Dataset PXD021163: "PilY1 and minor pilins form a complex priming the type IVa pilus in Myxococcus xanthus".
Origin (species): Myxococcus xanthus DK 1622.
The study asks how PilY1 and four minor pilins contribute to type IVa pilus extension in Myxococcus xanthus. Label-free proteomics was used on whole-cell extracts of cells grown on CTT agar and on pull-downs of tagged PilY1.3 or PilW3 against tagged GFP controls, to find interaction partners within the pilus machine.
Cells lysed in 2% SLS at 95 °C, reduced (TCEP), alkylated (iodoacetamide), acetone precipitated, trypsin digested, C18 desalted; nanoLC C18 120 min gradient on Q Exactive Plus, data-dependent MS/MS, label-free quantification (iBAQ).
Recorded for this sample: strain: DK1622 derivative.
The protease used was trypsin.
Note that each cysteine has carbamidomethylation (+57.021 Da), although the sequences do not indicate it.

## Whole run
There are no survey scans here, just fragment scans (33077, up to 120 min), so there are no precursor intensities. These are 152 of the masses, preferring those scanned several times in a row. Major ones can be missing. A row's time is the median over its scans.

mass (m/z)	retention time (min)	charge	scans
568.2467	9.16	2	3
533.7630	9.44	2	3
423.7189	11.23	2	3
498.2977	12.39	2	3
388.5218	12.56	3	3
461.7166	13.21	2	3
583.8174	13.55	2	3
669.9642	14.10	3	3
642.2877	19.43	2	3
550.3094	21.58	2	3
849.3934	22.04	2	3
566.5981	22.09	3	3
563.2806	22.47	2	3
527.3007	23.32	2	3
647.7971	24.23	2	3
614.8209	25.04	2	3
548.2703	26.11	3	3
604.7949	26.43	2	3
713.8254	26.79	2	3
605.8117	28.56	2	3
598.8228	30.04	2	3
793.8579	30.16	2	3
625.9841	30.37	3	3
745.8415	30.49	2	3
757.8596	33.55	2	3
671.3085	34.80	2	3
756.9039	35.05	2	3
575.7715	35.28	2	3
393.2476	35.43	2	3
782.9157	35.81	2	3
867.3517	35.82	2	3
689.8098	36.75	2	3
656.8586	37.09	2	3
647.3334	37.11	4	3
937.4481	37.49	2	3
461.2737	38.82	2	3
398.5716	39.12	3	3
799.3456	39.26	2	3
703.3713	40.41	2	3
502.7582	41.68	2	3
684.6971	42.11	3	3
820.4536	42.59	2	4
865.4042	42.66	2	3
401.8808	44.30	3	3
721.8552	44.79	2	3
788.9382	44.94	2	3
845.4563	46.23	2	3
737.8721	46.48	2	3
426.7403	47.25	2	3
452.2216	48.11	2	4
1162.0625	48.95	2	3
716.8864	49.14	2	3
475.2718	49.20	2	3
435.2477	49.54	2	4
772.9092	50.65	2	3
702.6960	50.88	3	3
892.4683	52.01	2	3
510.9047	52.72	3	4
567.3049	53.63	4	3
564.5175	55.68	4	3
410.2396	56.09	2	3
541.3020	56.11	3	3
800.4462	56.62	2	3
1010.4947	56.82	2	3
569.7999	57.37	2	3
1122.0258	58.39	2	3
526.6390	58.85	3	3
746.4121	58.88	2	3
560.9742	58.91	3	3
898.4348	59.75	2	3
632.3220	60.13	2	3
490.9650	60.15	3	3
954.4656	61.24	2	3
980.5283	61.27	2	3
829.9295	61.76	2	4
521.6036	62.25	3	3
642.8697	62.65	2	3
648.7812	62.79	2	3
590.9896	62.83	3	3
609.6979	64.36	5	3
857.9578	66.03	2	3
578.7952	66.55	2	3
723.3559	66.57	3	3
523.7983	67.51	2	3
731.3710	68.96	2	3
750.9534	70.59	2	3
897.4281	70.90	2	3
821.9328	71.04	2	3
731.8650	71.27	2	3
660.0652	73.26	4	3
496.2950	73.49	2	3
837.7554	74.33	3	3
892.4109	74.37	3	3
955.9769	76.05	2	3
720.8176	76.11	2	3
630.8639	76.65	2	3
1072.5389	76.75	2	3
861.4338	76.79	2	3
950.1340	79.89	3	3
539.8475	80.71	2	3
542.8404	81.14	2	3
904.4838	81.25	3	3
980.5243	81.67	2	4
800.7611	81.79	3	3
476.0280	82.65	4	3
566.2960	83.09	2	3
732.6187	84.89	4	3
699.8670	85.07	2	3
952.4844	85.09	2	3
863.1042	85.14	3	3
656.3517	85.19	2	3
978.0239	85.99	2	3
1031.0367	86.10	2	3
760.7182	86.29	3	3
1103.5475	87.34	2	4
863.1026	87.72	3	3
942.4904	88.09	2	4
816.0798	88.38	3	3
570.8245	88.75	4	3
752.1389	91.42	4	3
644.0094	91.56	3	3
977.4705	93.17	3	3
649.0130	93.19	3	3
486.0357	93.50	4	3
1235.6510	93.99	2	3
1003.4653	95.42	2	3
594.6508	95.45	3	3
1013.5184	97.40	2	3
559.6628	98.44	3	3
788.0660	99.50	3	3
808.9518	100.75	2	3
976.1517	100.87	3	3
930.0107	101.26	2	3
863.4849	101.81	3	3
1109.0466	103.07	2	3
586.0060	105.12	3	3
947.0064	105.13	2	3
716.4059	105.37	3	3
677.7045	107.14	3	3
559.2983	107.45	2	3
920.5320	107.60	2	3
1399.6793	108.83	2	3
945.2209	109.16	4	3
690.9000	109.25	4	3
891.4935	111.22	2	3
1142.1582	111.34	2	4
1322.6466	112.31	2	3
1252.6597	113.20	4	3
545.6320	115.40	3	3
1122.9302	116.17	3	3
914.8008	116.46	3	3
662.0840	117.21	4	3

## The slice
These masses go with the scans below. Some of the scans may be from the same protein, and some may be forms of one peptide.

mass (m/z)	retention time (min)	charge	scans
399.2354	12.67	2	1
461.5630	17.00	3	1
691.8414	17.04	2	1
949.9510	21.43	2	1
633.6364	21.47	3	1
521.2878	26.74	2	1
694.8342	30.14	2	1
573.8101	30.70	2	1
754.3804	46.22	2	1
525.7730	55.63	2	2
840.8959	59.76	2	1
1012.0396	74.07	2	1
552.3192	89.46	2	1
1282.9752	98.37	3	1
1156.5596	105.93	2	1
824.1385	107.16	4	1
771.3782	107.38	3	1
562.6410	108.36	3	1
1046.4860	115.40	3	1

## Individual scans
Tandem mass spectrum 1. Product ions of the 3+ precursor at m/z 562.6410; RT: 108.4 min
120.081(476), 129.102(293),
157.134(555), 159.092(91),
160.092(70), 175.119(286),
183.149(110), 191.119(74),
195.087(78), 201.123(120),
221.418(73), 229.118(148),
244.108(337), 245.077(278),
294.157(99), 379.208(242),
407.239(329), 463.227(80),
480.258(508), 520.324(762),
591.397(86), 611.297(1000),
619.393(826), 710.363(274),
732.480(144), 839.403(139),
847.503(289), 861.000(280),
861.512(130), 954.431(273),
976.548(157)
Rank 1: HGVLLVLDEVMTGFR, 0.99
Protein: Glutamate-1-semialdehyde 2,1-aminomutase (hemL, Q1DFA7)
Marked peaks: 120.081 (Imm-F), 175.119 (y1), 195.087 (b2), 201.123 (int. LD-CO), 229.118 (int. LD), 245.077 (int. DE), 294.157 (b3), 379.208 (y3), 407.239 (b4), 463.227 (y4-NH3), 480.258 (y4), 520.324 (b5), 591.397 (a6), 611.297 (y5), 619.393 (b6), 710.363 (y6), 732.480 (b7), 839.403 (y7), 847.503 (b8), 954.431 (y8), 976.548 (b9)

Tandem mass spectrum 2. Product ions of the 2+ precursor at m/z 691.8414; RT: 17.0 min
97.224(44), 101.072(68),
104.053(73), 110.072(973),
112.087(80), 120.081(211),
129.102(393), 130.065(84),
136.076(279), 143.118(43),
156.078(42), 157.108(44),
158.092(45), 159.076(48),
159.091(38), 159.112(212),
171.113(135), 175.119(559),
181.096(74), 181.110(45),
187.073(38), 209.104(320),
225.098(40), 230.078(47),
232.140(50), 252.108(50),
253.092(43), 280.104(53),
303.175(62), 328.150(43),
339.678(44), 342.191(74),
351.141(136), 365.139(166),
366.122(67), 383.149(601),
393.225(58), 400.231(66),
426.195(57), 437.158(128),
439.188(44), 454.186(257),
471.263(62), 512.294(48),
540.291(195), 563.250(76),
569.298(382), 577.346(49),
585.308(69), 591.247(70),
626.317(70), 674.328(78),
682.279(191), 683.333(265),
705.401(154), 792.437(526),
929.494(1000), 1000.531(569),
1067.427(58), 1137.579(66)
Rank 1: MNHAHSQALFAR, 0.99
Protein: Glutamate-1-semialdehyde 2,1-aminomutase (hemL, Q1DFA7)
Marked peaks: 101.072 (Imm-Q), 104.053 (Imm-M), 110.072 (Imm-H), 112.087 (Imm-R-NH3), 120.081 (Imm-F), 157.108 (y1-H2O), 158.092 (y1-NH3), 175.119 (y1), 181.110 (int. HA-CO), 209.104 (int. HA), 225.098 (int. HS), 252.108 (int. NH), 365.139 (b3-H2O), 366.122 (b3-NH3), 383.149 (b3), 393.225 (y3), 426.195 (a4), 437.158 (b4-NH3), 439.188 (b8++), 454.186 (b4), 563.250 (a5), 569.298 (y10++), 577.346 (y5), 591.247 (b5), 626.317 (y11++), 683.333 (precursor-NH3++), 705.401 (y6), 792.437 (y7), 929.494 (y8), 1000.531 (y9), 1137.579 (y10)

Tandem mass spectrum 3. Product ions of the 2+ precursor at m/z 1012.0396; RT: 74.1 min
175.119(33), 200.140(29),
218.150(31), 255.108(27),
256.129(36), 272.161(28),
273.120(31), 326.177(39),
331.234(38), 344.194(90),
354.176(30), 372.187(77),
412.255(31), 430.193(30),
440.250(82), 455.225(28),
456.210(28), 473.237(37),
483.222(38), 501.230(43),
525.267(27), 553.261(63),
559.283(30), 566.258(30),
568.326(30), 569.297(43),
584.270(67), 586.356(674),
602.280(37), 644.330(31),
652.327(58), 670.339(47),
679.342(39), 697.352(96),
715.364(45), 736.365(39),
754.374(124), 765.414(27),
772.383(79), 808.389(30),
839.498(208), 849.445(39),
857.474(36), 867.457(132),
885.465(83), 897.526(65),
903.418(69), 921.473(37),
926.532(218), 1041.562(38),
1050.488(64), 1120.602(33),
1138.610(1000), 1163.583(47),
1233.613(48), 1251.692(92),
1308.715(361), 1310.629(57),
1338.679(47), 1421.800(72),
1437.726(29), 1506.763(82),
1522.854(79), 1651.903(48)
Rank 1: AGSGVETLGLPDSPGVPSALAK, 0.99
Protein: Glutamate-1-semialdehyde 2,1-aminomutase (hemL, Q1DFA7)
Marked peaks: 200.140 (y2-H2O), 218.150 (y2), 255.108 (b4-H2O), 256.129 (int. PSA), 272.161 (int. TLG), 273.120 (b4), 331.234 (y3), 344.194 (a5), 354.176 (b5-H2O), 372.187 (b5), 440.250 (int. PSALA), 473.237 (a6), 483.222 (b6-H2O), 501.230 (b6), 553.261 (int. PDSPGV), 584.270 (b7-H2O), 586.356 (y6), 602.280 (b7), 697.352 (b8-H2O), 715.364 (b8), 754.374 (b9-H2O), 772.383 (b9), 839.498 (y9), 857.474 (a10), 867.457 (b10-H2O), 885.465 (b10), 926.532 (y10), 1041.562 (y11), 1120.602 (y12-H2O), 1138.610 (y12), 1251.692 (y13), 1308.715 (y14), 1421.800 (y15), 1437.726 (b16), 1522.854 (y16), 1651.903 (y17)
Likely interfering peptide: GSGEGEPVFLFGGTEPEASR (2+, m/z 1011.97): 175.119 (y1), 559.283 (y5), 903.418 (y9), 1050.488 (y10), 1310.629 (y12), 1506.763 (y14)

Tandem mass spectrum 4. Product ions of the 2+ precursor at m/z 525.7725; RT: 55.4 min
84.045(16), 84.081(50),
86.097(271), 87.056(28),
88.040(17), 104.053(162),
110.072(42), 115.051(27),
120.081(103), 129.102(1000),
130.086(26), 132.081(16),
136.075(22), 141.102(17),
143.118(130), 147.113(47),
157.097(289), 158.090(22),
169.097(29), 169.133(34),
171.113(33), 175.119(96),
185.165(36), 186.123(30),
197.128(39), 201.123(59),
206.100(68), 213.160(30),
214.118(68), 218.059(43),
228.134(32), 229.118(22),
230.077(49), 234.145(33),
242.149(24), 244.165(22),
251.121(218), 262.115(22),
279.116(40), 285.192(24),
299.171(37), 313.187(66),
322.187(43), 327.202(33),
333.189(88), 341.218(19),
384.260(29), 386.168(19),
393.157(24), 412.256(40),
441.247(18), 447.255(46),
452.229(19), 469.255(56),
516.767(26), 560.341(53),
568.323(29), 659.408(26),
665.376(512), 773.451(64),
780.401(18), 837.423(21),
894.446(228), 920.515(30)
Rank 1: GVGGDPVFFR, 0.99
Protein: Glutamate-1-semialdehyde 2,1-aminomutase (hemL, Q1DFA7)
Marked peaks: 87.056 (int. GG-CO), 88.040 (Imm-D), 115.051 (int. GG), 120.081 (Imm-F), 129.102 (a2), 157.097 (b2), 158.090 (y1-NH3), 169.133 (int. PV-CO), 175.119 (y1), 186.123 (a3), 197.128 (int. PV), 214.118 (b3), 230.077 (int. GGD), 322.187 (y2), 333.189 (y5++), 386.168 (b5), 452.229 (y3-NH3), 469.255 (y3), 516.767 (precursor-H2O++), 568.323 (y4), 665.376 (y5), 780.401 (y6), 837.423 (y7), 894.446 (y8)

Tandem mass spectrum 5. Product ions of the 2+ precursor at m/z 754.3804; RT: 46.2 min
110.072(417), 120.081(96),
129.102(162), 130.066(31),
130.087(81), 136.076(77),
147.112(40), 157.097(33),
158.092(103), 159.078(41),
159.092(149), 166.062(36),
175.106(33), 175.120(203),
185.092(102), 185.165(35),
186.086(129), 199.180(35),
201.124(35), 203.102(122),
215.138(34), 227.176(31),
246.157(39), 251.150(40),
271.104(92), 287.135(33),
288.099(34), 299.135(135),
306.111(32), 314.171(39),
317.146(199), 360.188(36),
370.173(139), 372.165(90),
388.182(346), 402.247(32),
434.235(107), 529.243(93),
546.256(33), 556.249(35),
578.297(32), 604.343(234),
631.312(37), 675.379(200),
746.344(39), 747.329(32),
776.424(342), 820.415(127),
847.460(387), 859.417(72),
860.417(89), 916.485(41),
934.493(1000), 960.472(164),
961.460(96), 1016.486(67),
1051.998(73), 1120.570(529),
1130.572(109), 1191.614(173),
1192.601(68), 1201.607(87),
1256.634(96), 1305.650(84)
Rank 1: TTNAWSATAGLSTAR, 0.99
Protein: Kelch motif/HYR domain protein (MXAN_6245, Q1CYZ9)
Marked peaks: 158.092 (y1-NH3), 159.078 (int. SA), 159.092 (Imm-W), 175.106 (a2), 175.120 (y1), 185.092 (b2-H2O), 186.086 (int. NA), 201.124 (int. LS), 203.102 (b2), 246.157 (y2), 287.135 (int. TNA), 299.135 (b3-H2O), 317.146 (b3), 360.188 (a4), 370.173 (b4-H2O), 372.165 (int. NAW), 388.182 (b4), 434.235 (y4), 556.249 (b5-H2O), 604.343 (y6), 675.379 (y7), 776.424 (y8), 847.460 (y9), 916.485 (y10-H2O), 934.493 (y10), 1120.570 (y11), 1191.614 (y12), 1305.650 (y13)

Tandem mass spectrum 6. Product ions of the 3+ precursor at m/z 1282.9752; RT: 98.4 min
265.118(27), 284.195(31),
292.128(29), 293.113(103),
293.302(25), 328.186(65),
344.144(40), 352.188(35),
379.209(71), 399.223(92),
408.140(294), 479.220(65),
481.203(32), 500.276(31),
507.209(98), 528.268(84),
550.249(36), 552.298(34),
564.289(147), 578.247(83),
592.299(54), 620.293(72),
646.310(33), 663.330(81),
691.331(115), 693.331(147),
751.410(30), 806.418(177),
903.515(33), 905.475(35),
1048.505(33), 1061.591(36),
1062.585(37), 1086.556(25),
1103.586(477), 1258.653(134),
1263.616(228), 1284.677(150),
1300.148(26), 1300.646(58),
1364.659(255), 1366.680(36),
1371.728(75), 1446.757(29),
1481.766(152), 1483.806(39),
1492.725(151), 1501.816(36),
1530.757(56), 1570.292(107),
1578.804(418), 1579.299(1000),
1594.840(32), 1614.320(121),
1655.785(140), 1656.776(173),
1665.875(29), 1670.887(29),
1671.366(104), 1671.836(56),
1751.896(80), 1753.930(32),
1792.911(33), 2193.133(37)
Rank 1: YEDVLAPPAWRPVVSAPETLYQTCPTVIEGQGFR, 0.99
Protein: Kelch motif/HYR domain protein (MXAN_6245, Q1CYZ9)
Marked peaks: 265.118 (a2), 284.195 (int. VLA), 292.128 (int. YQ), 293.113 (b2), 328.186 (int. DVL), 344.144 (int. EDV), 379.209 (y3), 399.223 (int. DVLA), 408.140 (b3), 507.209 (b4), 552.298 (y10++), 564.289 (y5), 592.299 (a5), 620.293 (b5), 663.330 (a6), 691.331 (b6), 693.331 (y6), 806.418 (y7), 1048.505 (y18++), 1086.556 (y10-NH3), 1103.586 (y10), 1263.616 (y11), 1364.659 (y12), 1492.725 (y13), 1570.292 (y28-NH3++), 1578.804 (y28++), 1579.299 (y28++ isotope), 1614.320 (y29++), 1655.785 (y14), 1656.776 (y14 isotope)

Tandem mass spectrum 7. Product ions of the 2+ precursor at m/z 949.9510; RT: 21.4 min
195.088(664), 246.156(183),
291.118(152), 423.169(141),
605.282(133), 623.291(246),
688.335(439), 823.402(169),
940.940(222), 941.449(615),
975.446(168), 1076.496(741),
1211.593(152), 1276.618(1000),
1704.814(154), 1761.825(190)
Rank 1: HGNNTVTVTATDAAGNEAR, 0.90
Protein: Kelch motif/HYR domain protein (MXAN_6245, Q1CYZ9)
Marked peaks: 195.088 (b2), 246.156 (y2), 291.118 (b3-H2O), 423.169 (b4), 605.282 (b6-H2O), 623.291 (b6), 688.335 (y7), 823.402 (b8), 940.940 (precursor-H2O++), 941.449 (precursor-NH3++), 975.446 (y10), 1076.496 (y11), 1276.618 (y13), 1704.814 (y17), 1761.825 (y18)

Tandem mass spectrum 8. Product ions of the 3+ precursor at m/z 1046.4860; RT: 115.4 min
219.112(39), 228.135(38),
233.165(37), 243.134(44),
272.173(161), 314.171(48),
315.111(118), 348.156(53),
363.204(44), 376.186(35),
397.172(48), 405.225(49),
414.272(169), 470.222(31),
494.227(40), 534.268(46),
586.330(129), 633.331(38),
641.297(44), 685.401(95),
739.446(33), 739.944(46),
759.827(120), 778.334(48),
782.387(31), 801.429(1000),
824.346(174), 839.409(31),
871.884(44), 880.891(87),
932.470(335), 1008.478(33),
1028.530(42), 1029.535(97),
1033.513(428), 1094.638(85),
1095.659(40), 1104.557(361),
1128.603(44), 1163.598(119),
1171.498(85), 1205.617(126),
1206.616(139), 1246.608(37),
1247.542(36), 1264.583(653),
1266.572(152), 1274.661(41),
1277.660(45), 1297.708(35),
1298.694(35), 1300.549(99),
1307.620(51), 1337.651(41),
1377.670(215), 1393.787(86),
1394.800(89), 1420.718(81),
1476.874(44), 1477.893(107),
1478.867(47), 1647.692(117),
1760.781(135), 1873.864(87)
Rank 1: GSSYGAPHADEVEFAELICATMPAVEMVR, 0.90
Protein: Glutamate-1-semialdehyde 2,1-aminomutase (hemL, Q1DFA7)
Marked peaks: 219.112 (int. FA), 243.134 (int. EL), 314.171 (int. AEL), 348.156 (int. EFA), 376.186 (int. VEF), 405.225 (y3), 534.268 (y4), 633.331 (y5), 759.827 (b15++), 801.429 (y7), 824.346 (b16++), 871.884 (b17-H2O++), 880.891 (b17++), 932.470 (y8), 1033.513 (y9), 1104.557 (y10), 1171.498 (b12), 1247.542 (y11-NH3), 1264.583 (y11), 1300.549 (b13), 1377.670 (y12), 1647.692 (b16), 1760.781 (b17), 1873.864 (b18)

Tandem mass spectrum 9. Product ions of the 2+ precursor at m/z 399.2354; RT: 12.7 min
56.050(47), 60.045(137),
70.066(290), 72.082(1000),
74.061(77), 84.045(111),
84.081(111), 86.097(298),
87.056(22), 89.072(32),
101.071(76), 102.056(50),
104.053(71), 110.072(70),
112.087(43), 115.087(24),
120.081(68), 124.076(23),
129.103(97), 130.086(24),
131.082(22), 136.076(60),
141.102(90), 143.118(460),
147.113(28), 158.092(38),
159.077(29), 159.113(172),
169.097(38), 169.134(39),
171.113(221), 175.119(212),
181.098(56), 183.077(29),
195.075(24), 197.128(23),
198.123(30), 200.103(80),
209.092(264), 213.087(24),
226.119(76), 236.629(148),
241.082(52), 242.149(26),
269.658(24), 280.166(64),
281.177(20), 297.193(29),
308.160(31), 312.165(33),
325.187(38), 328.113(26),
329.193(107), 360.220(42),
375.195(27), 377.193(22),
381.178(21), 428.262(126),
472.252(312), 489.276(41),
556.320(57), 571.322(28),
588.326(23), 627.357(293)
Rank 1: AVAQVGPR, 0.99
Protein: Chemotaxis protein CheW (MXAN_6963, Q1CWZ5)
Marked peaks: 70.066 (Imm-P), 72.082 (Imm-V), 84.045 (Imm-Q-NH3), 101.071 (Imm-Q), 112.087 (Imm-R-NH3), 143.118 (a2), 158.092 (y1-NH3), 171.113 (b2), 175.119 (y1), 200.103 (int. AQ), 242.149 (b3), 312.165 (y3-NH3), 329.193 (y3), 428.262 (y4), 556.320 (y5), 627.357 (y6)

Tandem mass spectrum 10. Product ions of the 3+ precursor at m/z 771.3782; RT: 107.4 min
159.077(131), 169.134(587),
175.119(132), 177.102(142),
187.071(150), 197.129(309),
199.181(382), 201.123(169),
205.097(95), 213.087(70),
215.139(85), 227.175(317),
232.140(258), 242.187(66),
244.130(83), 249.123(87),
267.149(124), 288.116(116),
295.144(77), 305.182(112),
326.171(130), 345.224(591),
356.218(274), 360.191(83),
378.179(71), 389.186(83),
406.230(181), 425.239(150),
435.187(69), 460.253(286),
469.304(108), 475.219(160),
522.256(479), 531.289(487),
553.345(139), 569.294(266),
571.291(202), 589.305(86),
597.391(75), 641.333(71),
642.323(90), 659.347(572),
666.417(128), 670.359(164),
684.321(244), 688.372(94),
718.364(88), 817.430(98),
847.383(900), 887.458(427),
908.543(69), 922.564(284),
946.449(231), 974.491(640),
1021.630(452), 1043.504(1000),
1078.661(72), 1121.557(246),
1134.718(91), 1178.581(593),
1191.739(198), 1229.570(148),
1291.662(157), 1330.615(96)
Rank 1: VGSMLTVFFTGEPVYDYTSAK, 0.99
Protein: Glutamate-1-semialdehyde 2,1-aminomutase (hemL, Q1DFA7)
Marked peaks: 201.123 (y2-NH3), 244.130 (b3), 305.182 (y3), 326.171 (int. EPV), 360.191 (int. PVY), 389.186 (int. GSML), 406.230 (y4), 435.187 (int. FTGE), 475.219 (int. PVYD), 522.256 (y9++), 569.294 (y5), 571.291 (b6-H2O), 589.305 (b6), 670.359 (b7-H2O), 684.321 (y6), 688.372 (b7), 817.430 (b8-H2O), 847.383 (y7), 946.449 (y8), 1043.504 (y9), 1229.570 (y11), 1330.615 (y12)
Likely interfering peptide: ILELKPDLVLGFSDLQADIGR (3+, m/z 771.44): 175.119 (y1), 227.175 (b2), 232.140 (y2), 345.224 (y3), 356.218 (b3), 460.253 (y4), 469.304 (b4), 531.289 (y5), 659.347 (y6), 887.458 (y8), 922.564 (b8), 974.491 (y9), 1021.630 (b9), 1121.557 (y10), 1134.718 (b10), 1178.581 (y11), 1191.739 (b11), 1291.662 (y12)

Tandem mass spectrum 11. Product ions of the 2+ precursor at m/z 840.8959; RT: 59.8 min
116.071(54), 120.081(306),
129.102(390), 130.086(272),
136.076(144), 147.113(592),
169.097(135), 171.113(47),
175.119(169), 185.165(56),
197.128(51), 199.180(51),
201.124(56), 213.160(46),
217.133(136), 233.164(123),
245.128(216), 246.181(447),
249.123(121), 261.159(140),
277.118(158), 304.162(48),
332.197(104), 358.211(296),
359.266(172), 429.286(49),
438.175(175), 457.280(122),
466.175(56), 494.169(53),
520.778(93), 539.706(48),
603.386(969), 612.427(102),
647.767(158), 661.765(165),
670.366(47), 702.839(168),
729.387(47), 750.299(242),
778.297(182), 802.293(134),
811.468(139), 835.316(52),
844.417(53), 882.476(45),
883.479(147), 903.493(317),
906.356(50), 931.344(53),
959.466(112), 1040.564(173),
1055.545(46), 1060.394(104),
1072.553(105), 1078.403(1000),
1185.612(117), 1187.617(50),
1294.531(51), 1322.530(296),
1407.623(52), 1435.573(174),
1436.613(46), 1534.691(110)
Rank 1: FEGCFHGAGDPFLVK, 0.99
Protein: Glutamate-1-semialdehyde 2,1-aminomutase (hemL, Q1DFA7)
Marked peaks: 120.081 (Imm-F), 129.102 (y1-H2O), 130.086 (y1-NH3), 147.113 (y1), 185.165 (int. LV-CO), 213.160 (int. LV), 217.133 (int. PF-CO), 233.164 (int. FL-CO), 245.128 (int. PF), 246.181 (y2), 249.123 (a2), 261.159 (int. FL), 277.118 (b2), 358.211 (int. PFL), 359.266 (y3), 457.280 (int. PFLV), 466.175 (a4), 494.169 (b4), 520.778 (y10++), 539.706 (b10++), 603.386 (y5), 661.765 (b12++), 702.839 (y13++), 750.299 (a6), 778.297 (b6), 835.316 (b7), 903.493 (y9), 906.356 (b8), 1060.394 (b10-H2O), 1078.403 (b10), 1187.617 (y11), 1294.531 (a12), 1322.530 (b12)

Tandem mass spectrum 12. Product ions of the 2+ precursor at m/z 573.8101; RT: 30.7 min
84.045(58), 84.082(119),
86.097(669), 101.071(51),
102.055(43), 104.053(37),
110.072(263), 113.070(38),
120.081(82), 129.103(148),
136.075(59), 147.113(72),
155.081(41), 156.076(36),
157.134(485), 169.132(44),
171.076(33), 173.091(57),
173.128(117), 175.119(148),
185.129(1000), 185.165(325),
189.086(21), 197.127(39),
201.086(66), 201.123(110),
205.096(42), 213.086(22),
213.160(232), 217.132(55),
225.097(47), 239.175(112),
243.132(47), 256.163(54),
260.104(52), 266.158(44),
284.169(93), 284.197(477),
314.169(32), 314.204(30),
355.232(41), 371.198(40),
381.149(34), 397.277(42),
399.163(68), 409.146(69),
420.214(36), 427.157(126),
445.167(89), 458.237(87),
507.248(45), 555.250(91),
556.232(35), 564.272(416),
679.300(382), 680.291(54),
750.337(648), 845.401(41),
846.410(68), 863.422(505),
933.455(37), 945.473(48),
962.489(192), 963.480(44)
Rank 1: ALVLADGSTSGR, 0.99
Protein: Kelch motif/HYR domain protein (MXAN_6245, Q1CYZ9)
Marked peaks: 86.097 (Imm-L/I), 157.134 (a2), 171.076 (int. ST-H2O), 175.119 (y1), 185.129 (b2), 185.165 (int. LV-CO), 189.086 (int. ST), 213.160 (int. LV), 284.197 (b3), 397.277 (b4), 507.248 (y5), 564.272 (y6), 679.300 (y7), 750.337 (y8), 863.422 (y9), 962.489 (y10)

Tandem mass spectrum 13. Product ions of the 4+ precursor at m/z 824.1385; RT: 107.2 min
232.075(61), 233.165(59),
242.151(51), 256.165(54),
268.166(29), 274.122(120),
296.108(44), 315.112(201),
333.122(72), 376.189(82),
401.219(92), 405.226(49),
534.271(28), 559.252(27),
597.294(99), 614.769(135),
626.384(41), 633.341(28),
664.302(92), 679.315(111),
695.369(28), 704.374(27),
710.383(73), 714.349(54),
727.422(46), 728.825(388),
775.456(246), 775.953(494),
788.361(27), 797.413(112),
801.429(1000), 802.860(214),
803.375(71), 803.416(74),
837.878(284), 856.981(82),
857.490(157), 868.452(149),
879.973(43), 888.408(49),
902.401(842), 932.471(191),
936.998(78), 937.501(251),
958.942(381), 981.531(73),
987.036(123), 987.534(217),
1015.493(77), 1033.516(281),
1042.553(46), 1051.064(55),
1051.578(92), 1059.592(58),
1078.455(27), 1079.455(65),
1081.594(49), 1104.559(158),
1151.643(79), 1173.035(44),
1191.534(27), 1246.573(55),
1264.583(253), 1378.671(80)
Relative to scan 8, this peptide measures about 156.09 Da heavier. Recurring here: that scan's y3, y4, y5, y7, y8, y9, y10 and y11. Shifted by that mass, divided by the ion's charge: that scan's b15++ to 837.878 (b16++ here), b16++ to 902.401 (b17++ here), b17++ to 958.942 (b18++ here).
Rank 1: RGSSYGAPHADEVEFAELICATMPAVEMVR, 0.99
Protein: Glutamate-1-semialdehyde 2,1-aminomutase (hemL, Q1DFA7)
Marked peaks: 232.075 (int. CA), 268.166 (int. PAV), 315.112 (int. CAT-H2O), 333.122 (int. CAT), 376.189 (int. VEF), 401.219 (y7++), 405.226 (y3), 534.271 (y4), 614.769 (b12++), 633.341 (y5), 664.302 (b13++), 679.315 (b7), 704.374 (y6), 728.825 (b14++), 801.429 (y7), 837.878 (b16++), 902.401 (b17++), 932.471 (y8), 958.942 (b18++), 1015.493 (b19++), 1033.516 (y9), 1104.559 (y10), 1173.035 (b22-NH3++), 1246.573 (y11-H2O), 1264.583 (y11)
Likely interfering peptide: ICPIETPEGPNIGLIASLSTYAR (3+, m/z 824.77): 274.122 (b2), 710.383 (y6), 714.349 (b6), 797.413 (y7), 868.452 (y8), 981.531 (y9), 1151.643 (y11), 1378.671 (b13)

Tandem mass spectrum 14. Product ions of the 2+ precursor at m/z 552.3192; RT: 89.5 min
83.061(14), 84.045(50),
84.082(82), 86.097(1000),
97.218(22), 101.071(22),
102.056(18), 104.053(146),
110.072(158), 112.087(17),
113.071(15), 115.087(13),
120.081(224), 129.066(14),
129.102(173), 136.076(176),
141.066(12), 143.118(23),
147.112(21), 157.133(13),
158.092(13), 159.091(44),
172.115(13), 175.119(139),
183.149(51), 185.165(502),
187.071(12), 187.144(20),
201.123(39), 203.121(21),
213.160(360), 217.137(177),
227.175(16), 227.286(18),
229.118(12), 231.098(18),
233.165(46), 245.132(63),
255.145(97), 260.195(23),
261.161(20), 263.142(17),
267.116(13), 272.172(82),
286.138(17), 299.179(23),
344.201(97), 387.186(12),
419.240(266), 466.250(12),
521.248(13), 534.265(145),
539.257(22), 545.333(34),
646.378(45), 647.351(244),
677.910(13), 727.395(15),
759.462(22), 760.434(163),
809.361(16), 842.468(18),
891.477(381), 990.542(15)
Rank 1: LVMLIDFPR, 0.99
Protein: Chemotaxis protein CheW (MXAN_6963, Q1CWZ5)
Marked peaks: 86.097 (Imm-L/I), 104.053 (Imm-M), 112.087 (Imm-R-NH3), 120.081 (Imm-F), 158.092 (y1-NH3), 175.119 (y1), 185.165 (a2), 201.123 (int. ID-CO), 213.160 (b2), 217.137 (int. ML-CO), 227.175 (int. LI), 229.118 (int. ID), 245.132 (int. ML), 255.145 (y2-NH3), 272.172 (y2), 344.201 (b3), 419.240 (y3), 534.265 (y4), 647.351 (y5), 760.434 (y6), 891.477 (y7), 990.542 (y8)

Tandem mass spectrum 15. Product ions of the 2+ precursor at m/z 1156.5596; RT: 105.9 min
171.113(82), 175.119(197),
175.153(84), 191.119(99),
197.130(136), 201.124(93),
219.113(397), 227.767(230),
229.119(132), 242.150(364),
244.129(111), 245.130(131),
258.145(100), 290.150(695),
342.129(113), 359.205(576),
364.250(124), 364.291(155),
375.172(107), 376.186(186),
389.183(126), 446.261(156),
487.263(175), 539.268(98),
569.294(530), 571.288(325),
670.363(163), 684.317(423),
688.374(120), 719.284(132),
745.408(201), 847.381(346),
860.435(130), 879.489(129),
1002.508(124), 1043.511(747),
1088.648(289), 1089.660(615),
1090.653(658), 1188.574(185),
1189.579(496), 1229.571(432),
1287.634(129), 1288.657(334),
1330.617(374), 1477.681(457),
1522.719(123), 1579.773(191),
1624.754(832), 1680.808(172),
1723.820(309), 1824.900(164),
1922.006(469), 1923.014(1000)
The same neutral mass as scan 10, at another charge. The peaks in common include that scan's b3, b7, y5, y6, y7, y9, y11 and y12.
Rank 1: VGSMLTVFFTGEPVYDYTSAK, 0.99
Protein: Glutamate-1-semialdehyde 2,1-aminomutase (hemL, Q1DFA7)
Marked peaks: 201.124 (y2-NH3), 244.129 (b3), 375.172 (b4), 389.183 (int. GSML), 569.294 (y5), 571.288 (b6-H2O), 670.363 (b7-H2O), 684.317 (y6), 688.374 (b7), 847.381 (y7), 1043.511 (y9), 1229.571 (y11), 1330.617 (y12), 1477.681 (y13), 1624.754 (y14), 1723.820 (y15), 1824.900 (y16)

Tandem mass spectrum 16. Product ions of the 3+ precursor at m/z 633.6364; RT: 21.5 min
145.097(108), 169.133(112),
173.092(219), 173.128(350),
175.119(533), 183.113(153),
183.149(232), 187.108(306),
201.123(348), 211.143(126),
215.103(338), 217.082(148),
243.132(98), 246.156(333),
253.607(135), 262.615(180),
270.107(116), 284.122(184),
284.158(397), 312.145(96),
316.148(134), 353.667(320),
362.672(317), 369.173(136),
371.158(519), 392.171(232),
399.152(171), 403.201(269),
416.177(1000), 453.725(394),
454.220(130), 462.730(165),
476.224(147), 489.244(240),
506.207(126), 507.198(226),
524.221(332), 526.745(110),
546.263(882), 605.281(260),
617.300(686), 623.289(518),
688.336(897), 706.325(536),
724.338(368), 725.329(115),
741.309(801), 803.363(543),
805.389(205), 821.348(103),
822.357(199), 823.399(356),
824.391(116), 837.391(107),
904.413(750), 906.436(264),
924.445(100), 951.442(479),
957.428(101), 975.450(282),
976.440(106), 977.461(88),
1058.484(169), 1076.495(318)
Same neutral mass as scan 7, at another charge and at about the same time. Recurring here: scan 7's b6, b8, y2, y7, y10 and y11.
Rank 1: HGNNTVTVTATDAAGNEAR, 0.99
Protein: Kelch motif/HYR domain protein (MXAN_6245, Q1CYZ9)
Marked peaks: 145.097 (int. TA-CO), 173.092 (int. TA), 173.128 (int. TV-CO), 175.119 (y1), 183.113 (int. TV-H2O), 201.123 (int. TV), 217.082 (int. TD), 246.156 (y2), 253.607 (b5-H2O++), 262.615 (b5++), 312.145 (b6++), 353.667 (b7-H2O++), 362.672 (b7++), 403.201 (b8-H2O++), 453.725 (b9-H2O++), 454.220 (b9-NH3++), 462.730 (b9++), 489.244 (y4), 506.207 (b5-H2O), 507.198 (b5-NH3), 524.221 (b5), 546.263 (y5), 605.281 (b6-H2O), 617.300 (y6), 623.289 (b6), 688.336 (y7), 706.325 (b7-H2O), 724.338 (b7), 803.363 (y8), 805.389 (b8-H2O), 823.399 (b8), 904.413 (y9), 906.436 (b9-H2O), 924.445 (b9), 975.450 (y10), 1058.484 (y11-H2O), 1076.495 (y11)

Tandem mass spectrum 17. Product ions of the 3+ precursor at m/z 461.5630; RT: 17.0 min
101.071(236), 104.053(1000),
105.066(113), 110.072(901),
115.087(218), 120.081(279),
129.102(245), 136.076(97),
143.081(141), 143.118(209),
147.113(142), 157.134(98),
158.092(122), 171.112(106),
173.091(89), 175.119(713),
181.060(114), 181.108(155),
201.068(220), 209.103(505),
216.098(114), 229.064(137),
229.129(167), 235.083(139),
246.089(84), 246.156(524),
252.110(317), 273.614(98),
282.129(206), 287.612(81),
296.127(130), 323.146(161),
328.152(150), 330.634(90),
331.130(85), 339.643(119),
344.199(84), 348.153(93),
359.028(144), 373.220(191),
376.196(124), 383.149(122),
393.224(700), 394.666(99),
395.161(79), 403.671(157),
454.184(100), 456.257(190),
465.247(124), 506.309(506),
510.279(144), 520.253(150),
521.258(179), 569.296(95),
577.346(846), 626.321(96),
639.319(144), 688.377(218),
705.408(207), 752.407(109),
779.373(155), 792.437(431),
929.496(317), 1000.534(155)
Same neutral mass as scan 2, in a different charge state and at about the same time. Shared peaks include that scan's y3, y5, y6, y7, y8, y9, y10++ and y11++.
Rank 1: MNHAHSQALFAR, 0.99
Protein: Glutamate-1-semialdehyde 2,1-aminomutase (hemL, Q1DFA7)
Marked peaks: 101.071 (Imm-Q), 104.053 (Imm-M), 110.072 (Imm-H), 120.081 (Imm-F), 158.092 (y1-NH3), 175.119 (y1), 181.108 (int. HA-CO), 209.103 (int. HA), 216.098 (int. SQ), 229.064 (b2-NH3), 229.129 (y2-NH3), 246.089 (b2), 246.156 (y2), 252.110 (int. NH), 287.612 (b5-NH3++), 296.127 (b5++), 323.146 (int. NHA), 330.634 (b6-H2O++), 331.130 (b6-NH3++), 339.643 (b6++), 376.196 (y3-NH3), 383.149 (b3), 393.224 (y3), 394.666 (b7-H2O++), 395.161 (b7-NH3++), 403.671 (b7++), 454.184 (b4), 465.247 (y8++), 506.309 (y4), 569.296 (y10++), 577.346 (y5), 626.321 (y11++), 688.377 (y6-NH3), 705.408 (y6), 792.437 (y7), 929.496 (y8), 1000.534 (y9)

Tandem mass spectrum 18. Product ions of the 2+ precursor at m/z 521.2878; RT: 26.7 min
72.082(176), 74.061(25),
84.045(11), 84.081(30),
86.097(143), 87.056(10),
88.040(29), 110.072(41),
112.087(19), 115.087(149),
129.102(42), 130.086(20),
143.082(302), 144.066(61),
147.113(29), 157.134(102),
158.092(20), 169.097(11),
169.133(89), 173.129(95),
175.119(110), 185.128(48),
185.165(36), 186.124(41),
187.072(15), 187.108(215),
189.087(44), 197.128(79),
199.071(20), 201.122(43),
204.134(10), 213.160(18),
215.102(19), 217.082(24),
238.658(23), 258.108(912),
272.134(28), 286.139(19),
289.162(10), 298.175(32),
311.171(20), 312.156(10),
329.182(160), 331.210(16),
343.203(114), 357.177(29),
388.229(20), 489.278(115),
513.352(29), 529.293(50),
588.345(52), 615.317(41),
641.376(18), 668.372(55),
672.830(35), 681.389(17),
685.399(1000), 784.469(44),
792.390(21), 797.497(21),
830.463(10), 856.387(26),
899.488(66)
Rank 1: AADVPVTVNR, 0.99
Protein: Glutamate-1-semialdehyde 2,1-aminomutase (hemL, Q1DFA7)
Marked peaks: 72.082 (Imm-V), 74.061 (Imm-T), 87.056 (Imm-N), 88.040 (Imm-D), 112.087 (Imm-R-NH3), 115.087 (a2), 143.082 (b2), 158.092 (y1-NH3), 169.133 (int. VP-CO), 173.129 (int. VT-CO), 175.119 (y1), 187.072 (int. AD), 187.108 (int. DV-CO), 197.128 (int. VP), 201.122 (int. VT), 215.102 (int. DV), 258.108 (b3), 272.134 (y2-NH3), 286.139 (int. ADV), 289.162 (y2), 298.175 (int. PVT), 312.156 (int. DVP), 329.182 (a4), 343.203 (y6++), 357.177 (b4), 388.229 (y3), 489.278 (y4), 588.345 (y5), 668.372 (y6-NH3), 685.399 (y6), 784.469 (y7), 899.488 (y8)

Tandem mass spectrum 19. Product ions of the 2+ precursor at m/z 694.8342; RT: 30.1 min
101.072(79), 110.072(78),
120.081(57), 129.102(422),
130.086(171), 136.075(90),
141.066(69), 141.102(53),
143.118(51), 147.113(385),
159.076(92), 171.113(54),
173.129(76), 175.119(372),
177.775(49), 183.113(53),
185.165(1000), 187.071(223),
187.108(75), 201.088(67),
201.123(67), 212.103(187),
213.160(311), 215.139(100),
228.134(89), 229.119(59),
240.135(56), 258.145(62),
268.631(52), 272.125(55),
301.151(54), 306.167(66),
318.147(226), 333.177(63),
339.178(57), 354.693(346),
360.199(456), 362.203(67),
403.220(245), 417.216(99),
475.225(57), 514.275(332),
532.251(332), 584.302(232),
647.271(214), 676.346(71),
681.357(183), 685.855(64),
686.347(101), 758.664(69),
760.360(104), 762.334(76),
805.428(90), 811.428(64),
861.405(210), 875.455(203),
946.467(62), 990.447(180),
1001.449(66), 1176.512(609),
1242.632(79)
Rank 1: VIGEETLDGDGQR, 0.99
Protein: Chemotaxis protein CheW (MXAN_6963, Q1CWZ5)
Marked peaks: 101.072 (Imm-Q), 175.119 (y1), 185.165 (a2), 213.160 (b2), 360.199 (y3), 475.225 (y4), 532.251 (y5), 647.271 (y6), 760.360 (y7), 861.405 (y8), 990.447 (y9), 1176.512 (y11)

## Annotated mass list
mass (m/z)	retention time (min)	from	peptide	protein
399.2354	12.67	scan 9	AVAQVGPR	Chemotaxis protein CheW (Q1CWZ5)
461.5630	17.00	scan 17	MNHAHSQALFAR	hemL
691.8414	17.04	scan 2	MNHAHSQALFAR	hemL
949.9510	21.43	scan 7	HGNNTVTVTATDAAGNEAR	Kelch motif/HYR domain protein (Q1CYZ9)
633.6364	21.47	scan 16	HGNNTVTVTATDAAGNEAR	Kelch motif/HYR domain protein (Q1CYZ9)
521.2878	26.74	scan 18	AADVPVTVNR	hemL
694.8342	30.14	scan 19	VIGEETLDGDGQR	Chemotaxis protein CheW (Q1CWZ5)
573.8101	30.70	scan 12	ALVLADGSTSGR	Kelch motif/HYR domain protein (Q1CYZ9)
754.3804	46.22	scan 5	TTNAWSATAGLSTAR	Kelch motif/HYR domain protein (Q1CYZ9)
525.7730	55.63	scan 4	GVGGDPVFFR	hemL
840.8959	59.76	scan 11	FEGCFHGAGDPFLVK	hemL
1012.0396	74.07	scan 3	AGSGVETLGLPDSPGVPSALAK	hemL
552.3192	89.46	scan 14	LVMLIDFPR	Chemotaxis protein CheW (Q1CWZ5)
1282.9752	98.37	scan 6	YEDVLAPPAWRPVVSAPETLYQTCPTVIEGQGFR	Kelch motif/HYR domain protein (Q1CYZ9)
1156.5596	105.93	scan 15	VGSMLTVFFTGEPVYDYTSAK	hemL
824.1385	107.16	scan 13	RGSSYGAPHADEVEFAELICATMPAVEMVR	hemL
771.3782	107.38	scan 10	VGSMLTVFFTGEPVYDYTSAK	hemL
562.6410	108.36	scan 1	HGVLLVLDEVMTGFR	hemL
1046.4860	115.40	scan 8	GSSYGAPHADEVEFAELICATMPAVEMVR	hemL

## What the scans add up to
- Scans 1, 2, 3, 4, 8, 10, 11, 13, 15, 17 and 18: 9 peptides of Glutamate-1-semialdehyde 2,1-aminomutase (hemL, Q1DFA7). These scans cover residues 1-12, 30-39, 83-112, 140-176, 232-246 and 343-373 of its 431 residues.
- Scans 5, 6, 7, 12 and 16: 4 peptides of Kelch motif/HYR domain protein (MXAN_6245, Q1CYZ9). These scans cover residues 351-362, 658-672, 940-973 and 1270-1288 of its 1339 residues.
- Scans 9, 14 and 19: 3 peptides of Chemotaxis protein CheW (MXAN_6963, Q1CWZ5). These scans cover residues 119-148 of its 148 residues.